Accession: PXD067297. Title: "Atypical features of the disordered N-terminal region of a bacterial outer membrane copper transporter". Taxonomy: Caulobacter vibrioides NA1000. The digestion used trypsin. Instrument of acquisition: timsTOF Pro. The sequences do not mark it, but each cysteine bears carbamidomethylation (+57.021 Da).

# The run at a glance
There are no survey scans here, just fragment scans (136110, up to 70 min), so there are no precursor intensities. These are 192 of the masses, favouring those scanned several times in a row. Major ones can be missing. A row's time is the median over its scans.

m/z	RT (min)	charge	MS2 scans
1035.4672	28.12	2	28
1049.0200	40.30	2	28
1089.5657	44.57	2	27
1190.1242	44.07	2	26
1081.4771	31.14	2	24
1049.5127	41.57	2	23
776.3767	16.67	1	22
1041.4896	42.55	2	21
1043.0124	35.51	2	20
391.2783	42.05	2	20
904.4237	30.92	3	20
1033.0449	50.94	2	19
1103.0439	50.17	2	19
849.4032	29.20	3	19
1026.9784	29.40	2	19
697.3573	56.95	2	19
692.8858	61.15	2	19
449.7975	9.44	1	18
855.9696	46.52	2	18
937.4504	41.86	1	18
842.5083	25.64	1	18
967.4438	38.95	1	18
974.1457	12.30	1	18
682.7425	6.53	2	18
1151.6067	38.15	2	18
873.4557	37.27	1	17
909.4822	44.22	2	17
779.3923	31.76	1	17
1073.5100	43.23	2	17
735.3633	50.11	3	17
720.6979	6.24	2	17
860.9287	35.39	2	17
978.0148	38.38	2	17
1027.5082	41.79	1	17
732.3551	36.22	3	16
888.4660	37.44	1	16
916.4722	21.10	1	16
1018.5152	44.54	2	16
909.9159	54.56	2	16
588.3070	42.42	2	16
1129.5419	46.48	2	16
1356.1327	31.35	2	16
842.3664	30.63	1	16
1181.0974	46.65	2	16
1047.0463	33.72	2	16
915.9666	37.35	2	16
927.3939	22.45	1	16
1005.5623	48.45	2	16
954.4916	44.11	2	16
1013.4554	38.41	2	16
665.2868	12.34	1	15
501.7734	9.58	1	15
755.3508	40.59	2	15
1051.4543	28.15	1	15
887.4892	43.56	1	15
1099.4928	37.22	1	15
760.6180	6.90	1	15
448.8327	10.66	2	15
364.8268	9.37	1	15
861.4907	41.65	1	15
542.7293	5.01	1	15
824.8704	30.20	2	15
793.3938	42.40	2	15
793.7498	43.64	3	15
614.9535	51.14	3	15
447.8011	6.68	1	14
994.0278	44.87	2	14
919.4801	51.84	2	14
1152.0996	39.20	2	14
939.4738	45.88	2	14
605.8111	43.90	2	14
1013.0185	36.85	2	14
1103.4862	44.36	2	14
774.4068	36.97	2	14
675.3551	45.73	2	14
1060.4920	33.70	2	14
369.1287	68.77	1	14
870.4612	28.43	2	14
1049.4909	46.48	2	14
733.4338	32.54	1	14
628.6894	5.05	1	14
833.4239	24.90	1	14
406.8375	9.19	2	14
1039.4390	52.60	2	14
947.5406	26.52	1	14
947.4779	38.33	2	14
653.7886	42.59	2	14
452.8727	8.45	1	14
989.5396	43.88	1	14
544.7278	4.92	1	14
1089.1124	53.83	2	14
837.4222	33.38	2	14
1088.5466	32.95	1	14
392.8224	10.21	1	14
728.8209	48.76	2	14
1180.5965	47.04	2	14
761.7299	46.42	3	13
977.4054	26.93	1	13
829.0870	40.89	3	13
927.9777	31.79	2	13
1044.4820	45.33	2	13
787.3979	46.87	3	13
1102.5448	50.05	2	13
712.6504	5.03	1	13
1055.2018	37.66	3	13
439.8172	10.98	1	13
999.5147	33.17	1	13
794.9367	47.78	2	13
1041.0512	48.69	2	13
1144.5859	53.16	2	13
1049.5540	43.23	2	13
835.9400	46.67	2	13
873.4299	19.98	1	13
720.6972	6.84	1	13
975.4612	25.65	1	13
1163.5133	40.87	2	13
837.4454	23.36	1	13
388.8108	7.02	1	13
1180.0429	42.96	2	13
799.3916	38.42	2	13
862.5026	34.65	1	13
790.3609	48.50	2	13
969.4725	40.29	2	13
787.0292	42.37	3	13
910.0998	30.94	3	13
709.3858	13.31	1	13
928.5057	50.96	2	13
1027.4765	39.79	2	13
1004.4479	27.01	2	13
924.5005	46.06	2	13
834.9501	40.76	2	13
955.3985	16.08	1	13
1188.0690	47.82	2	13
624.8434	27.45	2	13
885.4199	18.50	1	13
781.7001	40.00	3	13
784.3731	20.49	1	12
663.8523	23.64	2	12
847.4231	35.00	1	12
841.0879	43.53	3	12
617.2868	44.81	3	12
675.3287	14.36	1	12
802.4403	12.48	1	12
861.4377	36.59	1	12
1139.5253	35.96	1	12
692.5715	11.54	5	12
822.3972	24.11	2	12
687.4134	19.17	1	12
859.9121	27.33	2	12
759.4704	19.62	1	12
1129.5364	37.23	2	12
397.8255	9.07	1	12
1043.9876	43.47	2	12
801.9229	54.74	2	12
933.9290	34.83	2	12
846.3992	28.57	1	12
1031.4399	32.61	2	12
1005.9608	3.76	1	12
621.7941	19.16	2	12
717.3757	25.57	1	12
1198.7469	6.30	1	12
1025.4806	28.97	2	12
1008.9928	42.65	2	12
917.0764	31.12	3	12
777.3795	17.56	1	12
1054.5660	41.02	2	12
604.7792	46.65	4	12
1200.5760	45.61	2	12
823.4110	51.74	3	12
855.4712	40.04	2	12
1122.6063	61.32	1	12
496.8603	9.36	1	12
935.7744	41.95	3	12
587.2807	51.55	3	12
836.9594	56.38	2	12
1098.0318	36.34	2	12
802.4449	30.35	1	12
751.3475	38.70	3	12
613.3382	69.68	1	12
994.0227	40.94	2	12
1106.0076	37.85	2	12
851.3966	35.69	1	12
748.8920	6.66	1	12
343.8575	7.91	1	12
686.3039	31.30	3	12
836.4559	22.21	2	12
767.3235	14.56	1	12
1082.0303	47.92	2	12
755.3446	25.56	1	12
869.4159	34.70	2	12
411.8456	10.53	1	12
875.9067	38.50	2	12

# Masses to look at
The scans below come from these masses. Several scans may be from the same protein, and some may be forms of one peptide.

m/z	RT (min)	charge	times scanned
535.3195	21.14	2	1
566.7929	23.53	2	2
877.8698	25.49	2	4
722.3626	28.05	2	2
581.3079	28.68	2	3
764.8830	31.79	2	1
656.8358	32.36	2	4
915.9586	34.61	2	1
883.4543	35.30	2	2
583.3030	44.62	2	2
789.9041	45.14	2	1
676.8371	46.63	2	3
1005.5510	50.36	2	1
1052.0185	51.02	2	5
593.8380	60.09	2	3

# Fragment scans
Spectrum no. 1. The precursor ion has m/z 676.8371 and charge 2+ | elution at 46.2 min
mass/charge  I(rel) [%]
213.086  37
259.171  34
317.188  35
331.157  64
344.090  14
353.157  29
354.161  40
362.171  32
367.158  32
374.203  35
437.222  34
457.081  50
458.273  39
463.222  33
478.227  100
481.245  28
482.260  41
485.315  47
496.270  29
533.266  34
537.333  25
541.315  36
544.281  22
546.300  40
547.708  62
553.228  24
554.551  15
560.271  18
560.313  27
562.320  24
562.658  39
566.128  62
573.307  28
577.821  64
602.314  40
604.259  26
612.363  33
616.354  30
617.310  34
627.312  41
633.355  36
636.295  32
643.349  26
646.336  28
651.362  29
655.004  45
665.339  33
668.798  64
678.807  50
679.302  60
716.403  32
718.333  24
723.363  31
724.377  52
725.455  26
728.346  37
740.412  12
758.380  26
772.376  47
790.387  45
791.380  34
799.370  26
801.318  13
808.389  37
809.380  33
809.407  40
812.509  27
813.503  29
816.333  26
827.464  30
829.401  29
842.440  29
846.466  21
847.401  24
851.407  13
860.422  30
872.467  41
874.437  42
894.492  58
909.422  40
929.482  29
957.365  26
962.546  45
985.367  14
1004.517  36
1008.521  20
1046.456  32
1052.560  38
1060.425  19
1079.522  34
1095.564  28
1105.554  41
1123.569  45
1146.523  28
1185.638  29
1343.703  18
Peak assignments: y3+ +TPN at 331.16, y6+ +TTL at 646.34, b4+ at 463.22, b5+ +P at 560.27, b7+ +FT at 808.39, b8+ +T at 909.42, b10+ +LT at 1123.57, y2-NH3+ at 213.09, y8-H2O+ at 872.47, b7-H2O+ at 790.39, b9-H2O+ at 1004.52, b10-H2O+ at 1105.55, a10+ at 1095.56
Call: IADYPFTTLTPN (confidence 80%); else anything else (confidence 20%)
Protein: GTPase Obg/CgtA (cgtA, B8GYI7), if the peptide is right

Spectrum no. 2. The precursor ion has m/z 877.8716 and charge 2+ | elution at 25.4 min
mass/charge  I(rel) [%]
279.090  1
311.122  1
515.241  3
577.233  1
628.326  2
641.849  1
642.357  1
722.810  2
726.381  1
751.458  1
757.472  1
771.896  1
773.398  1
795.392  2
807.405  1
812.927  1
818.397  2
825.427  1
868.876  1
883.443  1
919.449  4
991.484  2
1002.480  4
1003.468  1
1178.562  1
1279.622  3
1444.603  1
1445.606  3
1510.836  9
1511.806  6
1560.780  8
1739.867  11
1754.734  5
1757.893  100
Peak assignments: y2+ +YE at 311.12, b7+ at 825.43, b13+ at 1444.60, b13++ at 722.81, b7-H2O+ at 807.41, precursor-H2O++ at 868.88, precursor+ at 1754.73
Call: LMHTLQTACDTGDYE (confidence 60%); else anything else (confidence 40%)
Protein: Glutamate synthase [NADPH] large chain (gltB, A0A0H3CDU5), if the peptide is right

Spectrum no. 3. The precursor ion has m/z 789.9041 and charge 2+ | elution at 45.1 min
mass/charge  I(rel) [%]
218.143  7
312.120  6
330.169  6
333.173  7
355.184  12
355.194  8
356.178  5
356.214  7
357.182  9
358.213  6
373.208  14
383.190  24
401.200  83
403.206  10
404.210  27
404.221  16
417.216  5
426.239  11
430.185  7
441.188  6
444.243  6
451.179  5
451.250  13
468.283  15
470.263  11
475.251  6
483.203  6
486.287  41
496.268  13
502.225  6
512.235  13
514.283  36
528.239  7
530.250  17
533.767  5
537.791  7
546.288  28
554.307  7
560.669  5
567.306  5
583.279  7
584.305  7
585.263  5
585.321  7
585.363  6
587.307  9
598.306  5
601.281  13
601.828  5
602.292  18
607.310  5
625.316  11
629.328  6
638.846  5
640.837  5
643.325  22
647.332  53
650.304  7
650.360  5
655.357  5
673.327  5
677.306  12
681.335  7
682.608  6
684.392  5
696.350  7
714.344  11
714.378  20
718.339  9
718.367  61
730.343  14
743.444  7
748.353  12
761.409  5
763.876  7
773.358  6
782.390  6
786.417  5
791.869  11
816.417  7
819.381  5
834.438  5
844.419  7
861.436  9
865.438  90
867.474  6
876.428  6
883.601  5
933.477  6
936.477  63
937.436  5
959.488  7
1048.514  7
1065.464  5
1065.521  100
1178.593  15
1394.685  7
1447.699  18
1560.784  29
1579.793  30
Peak assignments: y8+ at 865.44, y9+ +A at 936.48, y10+ +E at 1065.52, b3+ +IEL at 356.21, b5+ +TG at 514.28, b6+ +E at 643.33, b7+ +A at 714.38, b14+ at 1447.70, b5-H2O+ at 496.27, b6-H2O+ at 625.32, b7-H2O+ at 696.35, a5+ at 486.29, internal-ELTG at 401.20
Call: IELTGEANDYVGKGL (confidence 50%); else anything else (confidence 50%)
Protein: Glutamate synthase [NADPH] large chain (gltB, A0A0H3CDU5), if the peptide is right

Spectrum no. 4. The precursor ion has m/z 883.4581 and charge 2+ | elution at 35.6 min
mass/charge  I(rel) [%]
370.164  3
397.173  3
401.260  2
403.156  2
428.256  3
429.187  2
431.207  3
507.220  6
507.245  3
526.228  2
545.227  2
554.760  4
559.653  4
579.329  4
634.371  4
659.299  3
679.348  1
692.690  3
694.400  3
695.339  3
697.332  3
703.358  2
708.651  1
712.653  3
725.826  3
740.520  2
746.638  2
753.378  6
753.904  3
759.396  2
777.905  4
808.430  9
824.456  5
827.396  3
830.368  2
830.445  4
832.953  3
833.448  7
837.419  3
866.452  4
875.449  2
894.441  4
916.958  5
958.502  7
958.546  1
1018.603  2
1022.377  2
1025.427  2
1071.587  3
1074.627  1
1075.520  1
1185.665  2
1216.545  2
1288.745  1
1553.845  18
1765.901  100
Peak assignments: y7+ at 759.40, y8+ +A at 830.45, y10+ +GA at 958.50, y11+ +L at 1071.59, y16+ at 1553.85, b4+ at 397.17, b7+ +QGL at 695.34, b8+ +L at 808.43, b5-H2O+ at 507.22
Call: PDPSQGLLGAAPSDVVSR (confidence 85%); else anything else (confidence 15%)
Protein: DNA polymerase III, delta' subunit (CCNA_01899, A0A0H3C919)

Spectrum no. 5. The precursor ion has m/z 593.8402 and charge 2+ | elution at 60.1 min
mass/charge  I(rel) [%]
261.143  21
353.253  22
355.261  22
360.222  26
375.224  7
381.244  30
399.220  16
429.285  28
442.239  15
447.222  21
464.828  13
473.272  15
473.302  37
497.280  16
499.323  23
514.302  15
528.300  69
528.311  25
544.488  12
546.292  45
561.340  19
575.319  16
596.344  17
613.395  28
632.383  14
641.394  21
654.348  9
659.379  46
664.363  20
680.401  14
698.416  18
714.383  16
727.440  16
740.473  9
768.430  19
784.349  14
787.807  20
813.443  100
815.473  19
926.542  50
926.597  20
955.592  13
Peak assignments: y2+ +IE at 261.14, y5+ +PGL at 528.30, y6+ +I at 641.39, b3+ +FVL at 360.22, b5+ +AD at 546.29, b6+ +I at 659.38, b8+ +PG at 813.44, b9+ +L at 926.54, internal-VLAD at 399.22
Call: FVLADIPGLIE (confidence 98%)
Protein: GTPase Obg/CgtA (cgtA, B8GYI7)

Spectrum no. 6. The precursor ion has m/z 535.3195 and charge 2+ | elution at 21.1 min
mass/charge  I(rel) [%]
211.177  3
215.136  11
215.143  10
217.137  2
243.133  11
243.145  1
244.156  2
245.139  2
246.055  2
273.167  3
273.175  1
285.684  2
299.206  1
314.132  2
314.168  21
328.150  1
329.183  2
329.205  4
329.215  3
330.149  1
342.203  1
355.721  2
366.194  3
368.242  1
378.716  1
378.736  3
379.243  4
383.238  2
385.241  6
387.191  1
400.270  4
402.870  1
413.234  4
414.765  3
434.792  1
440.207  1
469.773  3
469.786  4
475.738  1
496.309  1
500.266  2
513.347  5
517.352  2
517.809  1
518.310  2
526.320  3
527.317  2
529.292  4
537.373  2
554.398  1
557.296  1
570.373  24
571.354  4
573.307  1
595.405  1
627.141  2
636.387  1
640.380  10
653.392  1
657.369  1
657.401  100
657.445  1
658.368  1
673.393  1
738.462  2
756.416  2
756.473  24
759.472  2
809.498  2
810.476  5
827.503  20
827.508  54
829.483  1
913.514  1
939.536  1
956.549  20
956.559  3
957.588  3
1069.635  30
Peak assignments: y3+ +KPR at 400.27, y4+ +I at 513.35, y5+ +G at 570.37, y6+ +S at 657.40, y6++ at 329.21, y7+ +V at 756.47, y7++ at 378.74, y8+ +A at 827.51, y9+ +E at 956.55, b2+ +LE at 243.13, b3+ +A at 314.17, b4+ +V at 413.23, b5+ +S at 500.27, b6+ +G at 557.30, y3-NH3+ at 383.24, y6-NH3+ at 640.38, y7-H2O+ at 738.46, y8-H2O+ at 809.50, y8-NH3+ at 810.48, y9-NH3+ at 939.54, y9-H2O++ at 469.77, a2+ at 215.14, a4+ at 385.24, a6+ at 529.29, precursor-H2O++ at 526.32, precursor+ at 1069.64, internal-GIK at 299.21
Call: LEAVSGIKPR (confidence 99%)
Protein: GTPase Obg/CgtA (cgtA, B8GYI7)

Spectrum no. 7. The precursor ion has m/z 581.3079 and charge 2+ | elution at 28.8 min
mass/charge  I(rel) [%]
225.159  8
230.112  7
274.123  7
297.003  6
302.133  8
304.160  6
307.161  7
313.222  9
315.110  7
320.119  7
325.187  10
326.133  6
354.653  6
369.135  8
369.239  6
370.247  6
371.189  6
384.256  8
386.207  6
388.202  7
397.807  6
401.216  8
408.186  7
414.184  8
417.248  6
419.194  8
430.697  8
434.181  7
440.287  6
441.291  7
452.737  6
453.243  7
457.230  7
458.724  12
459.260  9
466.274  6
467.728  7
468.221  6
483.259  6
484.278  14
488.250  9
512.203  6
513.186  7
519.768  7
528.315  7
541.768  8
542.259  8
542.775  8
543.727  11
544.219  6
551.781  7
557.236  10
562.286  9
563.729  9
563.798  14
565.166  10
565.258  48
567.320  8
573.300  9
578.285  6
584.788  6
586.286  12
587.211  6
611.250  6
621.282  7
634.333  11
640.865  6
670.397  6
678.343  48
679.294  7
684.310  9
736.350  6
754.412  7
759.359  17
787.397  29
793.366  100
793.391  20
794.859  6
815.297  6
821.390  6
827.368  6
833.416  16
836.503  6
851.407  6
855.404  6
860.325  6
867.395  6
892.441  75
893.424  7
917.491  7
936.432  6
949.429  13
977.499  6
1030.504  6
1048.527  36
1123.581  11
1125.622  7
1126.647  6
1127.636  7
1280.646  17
Peak assignments: y2+ +ER at 304.16, y5+ +SSS at 565.26, y6+ +L at 678.34, y7+ +D at 793.37, y8+ +V at 892.44, y10+ +GV at 1048.53, b5+ at 484.28, y5-H2O++ at 274.12, y10-H2O+ at 1030.50, b5-H2O+ at 466.27
Call: LGVVDLSSSER (confidence 99%)
Protein: GTPase Obg/CgtA (cgtA, B8GYI7)

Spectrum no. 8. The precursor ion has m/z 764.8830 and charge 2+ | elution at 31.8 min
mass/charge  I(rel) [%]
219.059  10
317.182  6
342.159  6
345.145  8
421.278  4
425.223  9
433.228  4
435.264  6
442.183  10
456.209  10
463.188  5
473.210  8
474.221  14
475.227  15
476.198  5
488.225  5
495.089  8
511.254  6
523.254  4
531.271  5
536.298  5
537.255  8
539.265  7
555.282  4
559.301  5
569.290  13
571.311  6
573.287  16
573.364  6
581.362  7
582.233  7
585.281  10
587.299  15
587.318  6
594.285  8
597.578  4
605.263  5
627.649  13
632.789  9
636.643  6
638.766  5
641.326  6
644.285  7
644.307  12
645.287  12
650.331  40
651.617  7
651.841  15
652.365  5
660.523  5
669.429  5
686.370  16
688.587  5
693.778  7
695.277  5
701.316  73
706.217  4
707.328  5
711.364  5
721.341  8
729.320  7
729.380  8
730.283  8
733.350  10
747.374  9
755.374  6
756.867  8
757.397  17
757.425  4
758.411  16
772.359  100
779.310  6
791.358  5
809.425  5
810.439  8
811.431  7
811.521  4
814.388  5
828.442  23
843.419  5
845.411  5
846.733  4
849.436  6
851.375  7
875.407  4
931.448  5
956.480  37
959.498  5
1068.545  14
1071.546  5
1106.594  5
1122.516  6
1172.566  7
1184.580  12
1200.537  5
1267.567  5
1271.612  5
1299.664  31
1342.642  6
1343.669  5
Peak assignments: y6+ at 644.31, y7+ +G at 701.32, y8+ +A at 772.36, y10+ +LA at 956.48, y12+ +DI at 1184.58, y13+ +S at 1271.61, y14+ +A at 1342.64, b6+ at 573.29, b7+ +L at 686.37, b8+ +A at 757.40, b9+ +A at 828.44, b5-H2O+ at 442.18, b6-H2O+ at 555.28, b9-H2O+ at 810.44
Call: VSASDILAAGPDAGRE (confidence 99%)
Protein: CHASE2 membrane receptor (CCNA_00635, A0A0H3C5X1)

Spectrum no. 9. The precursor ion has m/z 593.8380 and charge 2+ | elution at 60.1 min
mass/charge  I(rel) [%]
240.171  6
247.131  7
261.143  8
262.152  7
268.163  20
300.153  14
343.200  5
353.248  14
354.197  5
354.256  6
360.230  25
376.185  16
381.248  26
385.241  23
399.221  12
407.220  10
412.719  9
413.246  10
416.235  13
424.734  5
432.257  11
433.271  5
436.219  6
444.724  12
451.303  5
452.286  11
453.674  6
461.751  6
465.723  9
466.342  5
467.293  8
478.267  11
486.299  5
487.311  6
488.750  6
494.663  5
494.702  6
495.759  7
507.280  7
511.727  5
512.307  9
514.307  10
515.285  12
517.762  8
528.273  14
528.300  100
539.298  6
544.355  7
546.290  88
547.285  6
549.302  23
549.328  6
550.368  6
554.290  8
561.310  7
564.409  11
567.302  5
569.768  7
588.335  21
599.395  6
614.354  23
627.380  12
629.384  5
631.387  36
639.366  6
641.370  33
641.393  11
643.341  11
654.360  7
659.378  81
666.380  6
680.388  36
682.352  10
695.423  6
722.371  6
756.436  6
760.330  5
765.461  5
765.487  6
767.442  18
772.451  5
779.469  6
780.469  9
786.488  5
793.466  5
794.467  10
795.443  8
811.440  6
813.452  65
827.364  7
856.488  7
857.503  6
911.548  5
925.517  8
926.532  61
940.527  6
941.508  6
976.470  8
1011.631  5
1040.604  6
The same precursor as scan 5 and at about the same time. Shared peaks include scan 5's b3+, b5+, b6+, b8+, b9+, y2+, y5+ and y6+.
Peak assignments: y2+ +IE at 261.14, y5+ +PGL at 528.30, y6+ +I at 641.39, y9+ +LAD at 940.53, b3+ +FVL at 360.23, b5+ +AD at 546.29, b6+ +I at 659.38, b7+ +P at 756.44, b8+ +G at 813.45, b9+ +L at 926.53, y4-H2O+ at 413.25, b5-H2O+ at 528.27, b6-H2O+ at 641.37, b8-H2O+ at 795.44, internal-IPG at 268.16, internal-LAD at 300.15, internal-IPGL at 381.25, internal-VLAD at 399.22
Call: FVLADIPGLIE (confidence 99%)
Protein: GTPase Obg/CgtA (cgtA, B8GYI7)

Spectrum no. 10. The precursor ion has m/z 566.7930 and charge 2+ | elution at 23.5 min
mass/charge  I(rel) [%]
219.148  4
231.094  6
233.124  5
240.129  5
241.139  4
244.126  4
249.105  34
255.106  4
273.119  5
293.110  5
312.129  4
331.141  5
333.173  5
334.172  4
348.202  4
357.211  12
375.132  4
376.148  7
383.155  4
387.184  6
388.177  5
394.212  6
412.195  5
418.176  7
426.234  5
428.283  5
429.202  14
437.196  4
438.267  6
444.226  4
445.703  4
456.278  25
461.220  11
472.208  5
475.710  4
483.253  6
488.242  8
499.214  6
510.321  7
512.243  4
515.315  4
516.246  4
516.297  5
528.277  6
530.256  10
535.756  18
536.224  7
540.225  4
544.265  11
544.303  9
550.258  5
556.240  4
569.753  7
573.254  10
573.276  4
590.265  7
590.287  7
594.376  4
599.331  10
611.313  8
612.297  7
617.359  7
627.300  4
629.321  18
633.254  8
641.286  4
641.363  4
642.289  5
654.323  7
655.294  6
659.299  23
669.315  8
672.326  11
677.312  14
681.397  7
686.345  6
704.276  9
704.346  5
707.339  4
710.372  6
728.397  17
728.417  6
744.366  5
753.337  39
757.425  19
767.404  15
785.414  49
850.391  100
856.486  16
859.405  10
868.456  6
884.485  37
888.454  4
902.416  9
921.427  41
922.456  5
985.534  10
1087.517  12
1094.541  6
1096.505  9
Peak assignments: y2+ +TE at 249.11, y6+ at 590.29, y7+ +S at 677.31, b4+ at 357.21, b5+ +V at 456.28, b8+ +SGQ at 728.40, b9+ +G at 785.41, b10+ +V at 884.49, b11+ +T at 985.53, y2-H2O+ at 231.09, y4-H2O+ at 387.18, y6-NH3+ at 573.25, y7-H2O+ at 659.30, y10-H2O+ at 902.42, b5-H2O+ at 438.27, b8-H2O+ at 710.37, b9-H2O+ at 767.40, a9+ at 757.43, a10+ at 856.49, internal-SGQ at 273.12
Call: LVSGVSGQGVTE (confidence 99%)
Protein: GTPase Obg/CgtA (cgtA, B8GYI7)

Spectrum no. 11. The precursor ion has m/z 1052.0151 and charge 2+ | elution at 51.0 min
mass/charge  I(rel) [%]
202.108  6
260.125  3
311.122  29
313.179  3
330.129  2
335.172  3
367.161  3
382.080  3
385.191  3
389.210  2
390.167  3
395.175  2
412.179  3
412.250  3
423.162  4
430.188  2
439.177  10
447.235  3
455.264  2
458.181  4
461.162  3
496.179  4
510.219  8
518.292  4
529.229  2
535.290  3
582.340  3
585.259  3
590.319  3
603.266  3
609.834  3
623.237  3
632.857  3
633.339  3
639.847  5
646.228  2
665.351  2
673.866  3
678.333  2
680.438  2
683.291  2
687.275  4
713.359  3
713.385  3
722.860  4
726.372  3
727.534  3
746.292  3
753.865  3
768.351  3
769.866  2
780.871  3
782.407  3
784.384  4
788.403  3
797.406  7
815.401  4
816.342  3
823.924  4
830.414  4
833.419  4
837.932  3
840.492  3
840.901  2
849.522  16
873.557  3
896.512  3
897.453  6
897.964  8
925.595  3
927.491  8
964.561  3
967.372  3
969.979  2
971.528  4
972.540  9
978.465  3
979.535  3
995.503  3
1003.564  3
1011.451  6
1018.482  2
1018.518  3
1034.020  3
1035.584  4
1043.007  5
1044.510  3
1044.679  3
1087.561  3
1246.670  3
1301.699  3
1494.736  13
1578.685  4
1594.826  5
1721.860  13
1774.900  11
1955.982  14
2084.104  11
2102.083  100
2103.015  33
Peak assignments: y2+ +YE at 311.12, y4+ +GA at 439.18, y5+ +A at 510.22, b3+ +SAT at 260.13, b8+ at 849.52, b9+ +D at 964.56, b10+ +A at 1035.58, b10++ at 518.29, b12++ +TQ at 632.86, b14+ +DD at 1494.74, b15++ +V at 797.41, b17+ +AG at 1721.86, b19+ +AY at 1955.98, b12-H2O+ at 1246.67, b15-H2O++ at 788.40, b16-H2O++ at 823.92, b18-H2O+ at 1774.90, b19-NH3++ at 969.98, precursor-H2O++ at 1043.01, precursor+ at 2103.02, internal-DDV at 330.13
Call: SATLIHLIDATQDDVAGAYE (confidence 99%)
Protein: GTPase Obg/CgtA (cgtA, B8GYI7)

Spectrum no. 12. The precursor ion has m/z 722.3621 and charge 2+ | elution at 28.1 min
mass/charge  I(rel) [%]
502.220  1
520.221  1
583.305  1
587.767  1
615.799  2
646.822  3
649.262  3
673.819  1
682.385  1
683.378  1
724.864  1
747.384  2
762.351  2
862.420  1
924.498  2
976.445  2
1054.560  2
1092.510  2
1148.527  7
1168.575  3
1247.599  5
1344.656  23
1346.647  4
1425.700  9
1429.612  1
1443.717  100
Peak assignments: y4+ at 520.22, y5+ +E at 649.26, y6+ +L at 762.35, y10+ at 1148.53, y11+ +V at 1247.60, y12+ +P at 1344.66, b6+ at 583.31, b7+ +V at 682.39, b9+ +LE at 924.50, b11+ +ED at 1168.58, y4-H2O+ at 502.22, y11-NH3++ at 615.80, precursor+ at 1443.72
Call: VPVGTEVLEEDKE (confidence 99%)
Protein: GTPase Obg/CgtA (cgtA, B8GYI7)

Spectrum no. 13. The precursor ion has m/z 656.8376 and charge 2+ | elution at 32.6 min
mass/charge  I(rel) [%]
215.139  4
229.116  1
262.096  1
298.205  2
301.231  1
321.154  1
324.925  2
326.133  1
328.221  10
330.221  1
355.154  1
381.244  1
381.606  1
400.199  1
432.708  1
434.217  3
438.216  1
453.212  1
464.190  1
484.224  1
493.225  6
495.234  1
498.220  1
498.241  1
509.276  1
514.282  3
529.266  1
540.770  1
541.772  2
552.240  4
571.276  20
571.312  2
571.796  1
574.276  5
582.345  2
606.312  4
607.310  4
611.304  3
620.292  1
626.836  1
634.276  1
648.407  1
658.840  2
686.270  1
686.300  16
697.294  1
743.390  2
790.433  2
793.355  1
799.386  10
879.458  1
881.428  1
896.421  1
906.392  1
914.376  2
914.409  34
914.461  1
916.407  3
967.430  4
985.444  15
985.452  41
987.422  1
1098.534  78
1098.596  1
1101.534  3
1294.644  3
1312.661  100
Peak assignments: y4+ at 434.22, y5+ +H at 571.28, y6+ +D at 686.30, y7+ +L at 799.39, y7++ at 400.20, y8+ +D at 914.41, y9+ +A at 985.45, y9++ at 493.23, y10+ +I at 1098.53, y11++ +L at 606.31, b2+ +TL at 215.14, b3+ +I at 328.22, b5+ +AD at 514.28, b8+ +LDH at 879.46, y9-H2O+ at 967.43, y9-H2O++ at 484.22, y10-H2O++ at 540.77, b4-H2O+ at 381.24, precursor+ at 1312.66, internal-DL at 229.12
Call: TLIADLDHAGMR (confidence 99%)
Protein: GTPase Obg/CgtA (cgtA, B8GYI7)

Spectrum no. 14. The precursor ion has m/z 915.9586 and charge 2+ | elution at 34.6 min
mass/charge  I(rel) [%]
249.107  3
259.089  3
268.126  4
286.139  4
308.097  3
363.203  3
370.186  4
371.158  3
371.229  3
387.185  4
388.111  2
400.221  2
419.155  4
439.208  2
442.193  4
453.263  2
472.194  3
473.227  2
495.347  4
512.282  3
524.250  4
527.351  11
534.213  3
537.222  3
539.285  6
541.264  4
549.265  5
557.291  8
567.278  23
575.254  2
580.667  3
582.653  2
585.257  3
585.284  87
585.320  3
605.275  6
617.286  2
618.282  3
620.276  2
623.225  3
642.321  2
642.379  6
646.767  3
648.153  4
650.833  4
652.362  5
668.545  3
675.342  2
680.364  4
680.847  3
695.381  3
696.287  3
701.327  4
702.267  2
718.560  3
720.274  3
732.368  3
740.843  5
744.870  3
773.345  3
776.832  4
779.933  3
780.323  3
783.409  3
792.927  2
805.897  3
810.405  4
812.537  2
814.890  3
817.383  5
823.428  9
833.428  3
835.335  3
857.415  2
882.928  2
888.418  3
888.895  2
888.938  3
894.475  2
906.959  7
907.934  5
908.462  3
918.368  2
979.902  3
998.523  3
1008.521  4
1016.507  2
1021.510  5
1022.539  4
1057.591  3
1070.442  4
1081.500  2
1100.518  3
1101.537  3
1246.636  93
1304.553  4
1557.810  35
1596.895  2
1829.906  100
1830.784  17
Peak assignments: y5+ at 527.35, y6+ +D at 642.38, y9+ +TDY at 1021.51, y11+ +PQ at 1246.64, y12++ +L at 680.36, y14+ +PT at 1557.81, b4+ at 371.16, b6+ +TL at 585.28, b8+ +PQ at 810.41, b12+ at 1304.55, b6-H2O+ at 567.28, a6+ at 557.29, precursor-H2O++ at 906.96, internal-SPT-H2O at 268.13, internal-SPT at 286.14, internal-PQTD at 442.19
Call: GESPTLPQTDYDPIVAK (confidence 80%); else anything else (confidence 20%)
Protein: CHASE2 membrane receptor (CCNA_00635, A0A0H3C5X1), if the peptide is right

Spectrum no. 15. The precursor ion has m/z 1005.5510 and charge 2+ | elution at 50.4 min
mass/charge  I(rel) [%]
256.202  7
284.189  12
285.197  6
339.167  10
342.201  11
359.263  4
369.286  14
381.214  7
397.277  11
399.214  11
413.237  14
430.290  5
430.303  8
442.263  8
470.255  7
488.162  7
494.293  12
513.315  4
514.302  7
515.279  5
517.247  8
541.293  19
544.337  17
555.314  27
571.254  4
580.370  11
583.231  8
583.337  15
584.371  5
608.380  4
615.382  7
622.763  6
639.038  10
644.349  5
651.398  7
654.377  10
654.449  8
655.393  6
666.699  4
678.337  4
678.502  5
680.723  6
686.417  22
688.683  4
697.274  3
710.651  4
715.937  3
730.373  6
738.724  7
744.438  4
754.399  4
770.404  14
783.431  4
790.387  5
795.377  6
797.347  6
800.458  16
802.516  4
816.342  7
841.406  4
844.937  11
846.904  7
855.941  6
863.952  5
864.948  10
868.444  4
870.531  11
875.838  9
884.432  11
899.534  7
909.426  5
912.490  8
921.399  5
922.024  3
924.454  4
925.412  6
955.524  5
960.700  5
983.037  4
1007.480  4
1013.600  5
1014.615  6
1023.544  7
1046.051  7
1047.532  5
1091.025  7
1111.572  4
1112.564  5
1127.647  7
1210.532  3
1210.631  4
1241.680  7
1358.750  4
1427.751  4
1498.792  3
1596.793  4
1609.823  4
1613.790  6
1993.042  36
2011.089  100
Peak assignments: y3+ +VLK at 359.26, y4+ +A at 430.30, y5+ +N at 544.34, y6+ +A at 615.38, y7+ +A at 686.42, y8+ +N at 800.46, y9+ +V at 899.53, y12+ +DLN at 1241.68, y14+ +AD at 1427.75, y15+ +A at 1498.79, y16+ +D at 1613.79, y17++ +I at 863.95, b4+ at 397.28, b6+ +DA at 583.34, b7+ +A at 654.38, b9+ +DD at 884.43, b11+ +LN at 1111.57, b12+ +V at 1210.63, y8-NH3+ at 783.43, y11-NH3++ at 555.31, y16-NH3+ at 1596.79, b5-H2O+ at 494.29, a3+ at 256.20, a4+ at 369.29, internal-IID at 342.20, internal-AIID at 413.24
Call: VAIIDAADDLNVNAANAVLK (confidence 99%)
Protein: DNA polymerase III, delta' subunit (CCNA_01899, A0A0H3C919)

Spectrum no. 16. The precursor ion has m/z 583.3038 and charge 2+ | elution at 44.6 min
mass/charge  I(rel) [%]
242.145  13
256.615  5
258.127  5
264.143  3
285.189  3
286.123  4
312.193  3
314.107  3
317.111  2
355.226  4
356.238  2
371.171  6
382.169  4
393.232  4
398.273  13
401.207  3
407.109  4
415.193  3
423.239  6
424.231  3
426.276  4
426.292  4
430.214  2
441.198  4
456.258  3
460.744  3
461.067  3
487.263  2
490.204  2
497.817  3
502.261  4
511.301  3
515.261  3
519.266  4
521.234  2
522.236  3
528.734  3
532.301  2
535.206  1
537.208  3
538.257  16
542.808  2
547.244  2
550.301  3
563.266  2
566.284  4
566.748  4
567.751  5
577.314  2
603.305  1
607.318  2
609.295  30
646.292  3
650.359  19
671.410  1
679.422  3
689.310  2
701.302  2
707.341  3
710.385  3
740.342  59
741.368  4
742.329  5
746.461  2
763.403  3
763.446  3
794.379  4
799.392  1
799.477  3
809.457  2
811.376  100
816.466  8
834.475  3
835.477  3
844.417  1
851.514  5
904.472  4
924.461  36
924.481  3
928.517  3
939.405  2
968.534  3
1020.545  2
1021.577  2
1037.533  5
Peak assignments: y3+ +TFR at 423.24, y4+ +D at 538.26, y5+ +A at 609.30, y6+ +M at 740.34, y7+ +A at 811.38, y8+ +L at 924.46, y9+ +L at 1037.53, y9++ at 519.27, b5+ at 426.28, b9+ at 844.42, y4-NH3+ at 521.23, a5+ at 398.27
Call: GALLAMADTFR (confidence 99%)
Protein: DNA polymerase III, delta' subunit (CCNA_01899, A0A0H3C919)

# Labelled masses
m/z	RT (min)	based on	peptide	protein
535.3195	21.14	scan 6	LEAVSGIKPR	cgtA
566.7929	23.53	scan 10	LVSGVSGQGVTE	cgtA
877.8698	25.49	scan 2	LMHTLQTACDTGDYE (uncertain)	gltB, if the peptide is right
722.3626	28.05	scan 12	VPVGTEVLEEDKE	cgtA
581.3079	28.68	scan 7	LGVVDLSSSER	cgtA
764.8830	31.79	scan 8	VSASDILAAGPDAGRE	CHASE2 membrane receptor (A0A0H3C5X1)
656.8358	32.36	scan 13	TLIADLDHAGMR	cgtA
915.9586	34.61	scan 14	GESPTLPQTDYDPIVAK (uncertain)	CHASE2 membrane receptor (A0A0H3C5X1), if the peptide is right
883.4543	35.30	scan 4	PDPSQGLLGAAPSDVVSR	DNA polymerase III, delta' subunit (A0A0H3C919)
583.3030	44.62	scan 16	GALLAMADTFR	DNA polymerase III, delta' subunit (A0A0H3C919)
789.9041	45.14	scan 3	IELTGEANDYVGKGL (uncertain)	gltB, if the peptide is right
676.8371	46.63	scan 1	IADYPFTTLTPN (uncertain)	cgtA, if the peptide is right
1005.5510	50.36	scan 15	VAIIDAADDLNVNAANAVLK	DNA polymerase III, delta' subunit (A0A0H3C919)
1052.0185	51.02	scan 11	SATLIHLIDATQDDVAGAYE	cgtA
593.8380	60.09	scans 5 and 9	FVLADIPGLIE	cgtA

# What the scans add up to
- Scans 4, 15 and 16: 3 peptides of DNA polymerase III, delta' subunit (CCNA_01899, A0A0H3C919). These scans cover residues 63-80, 129-148 and 247-257 of its 336 residues.
- Scans 5, 6, 7, 9, 10, 11, 12 and 13: 7 peptides of GTPase Obg/CgtA (cgtA, B8GYI7). These scans cover residues 90-114, 198-219, 238-257 and 297-318 of its 354 residues. Scan 1 may belong here too.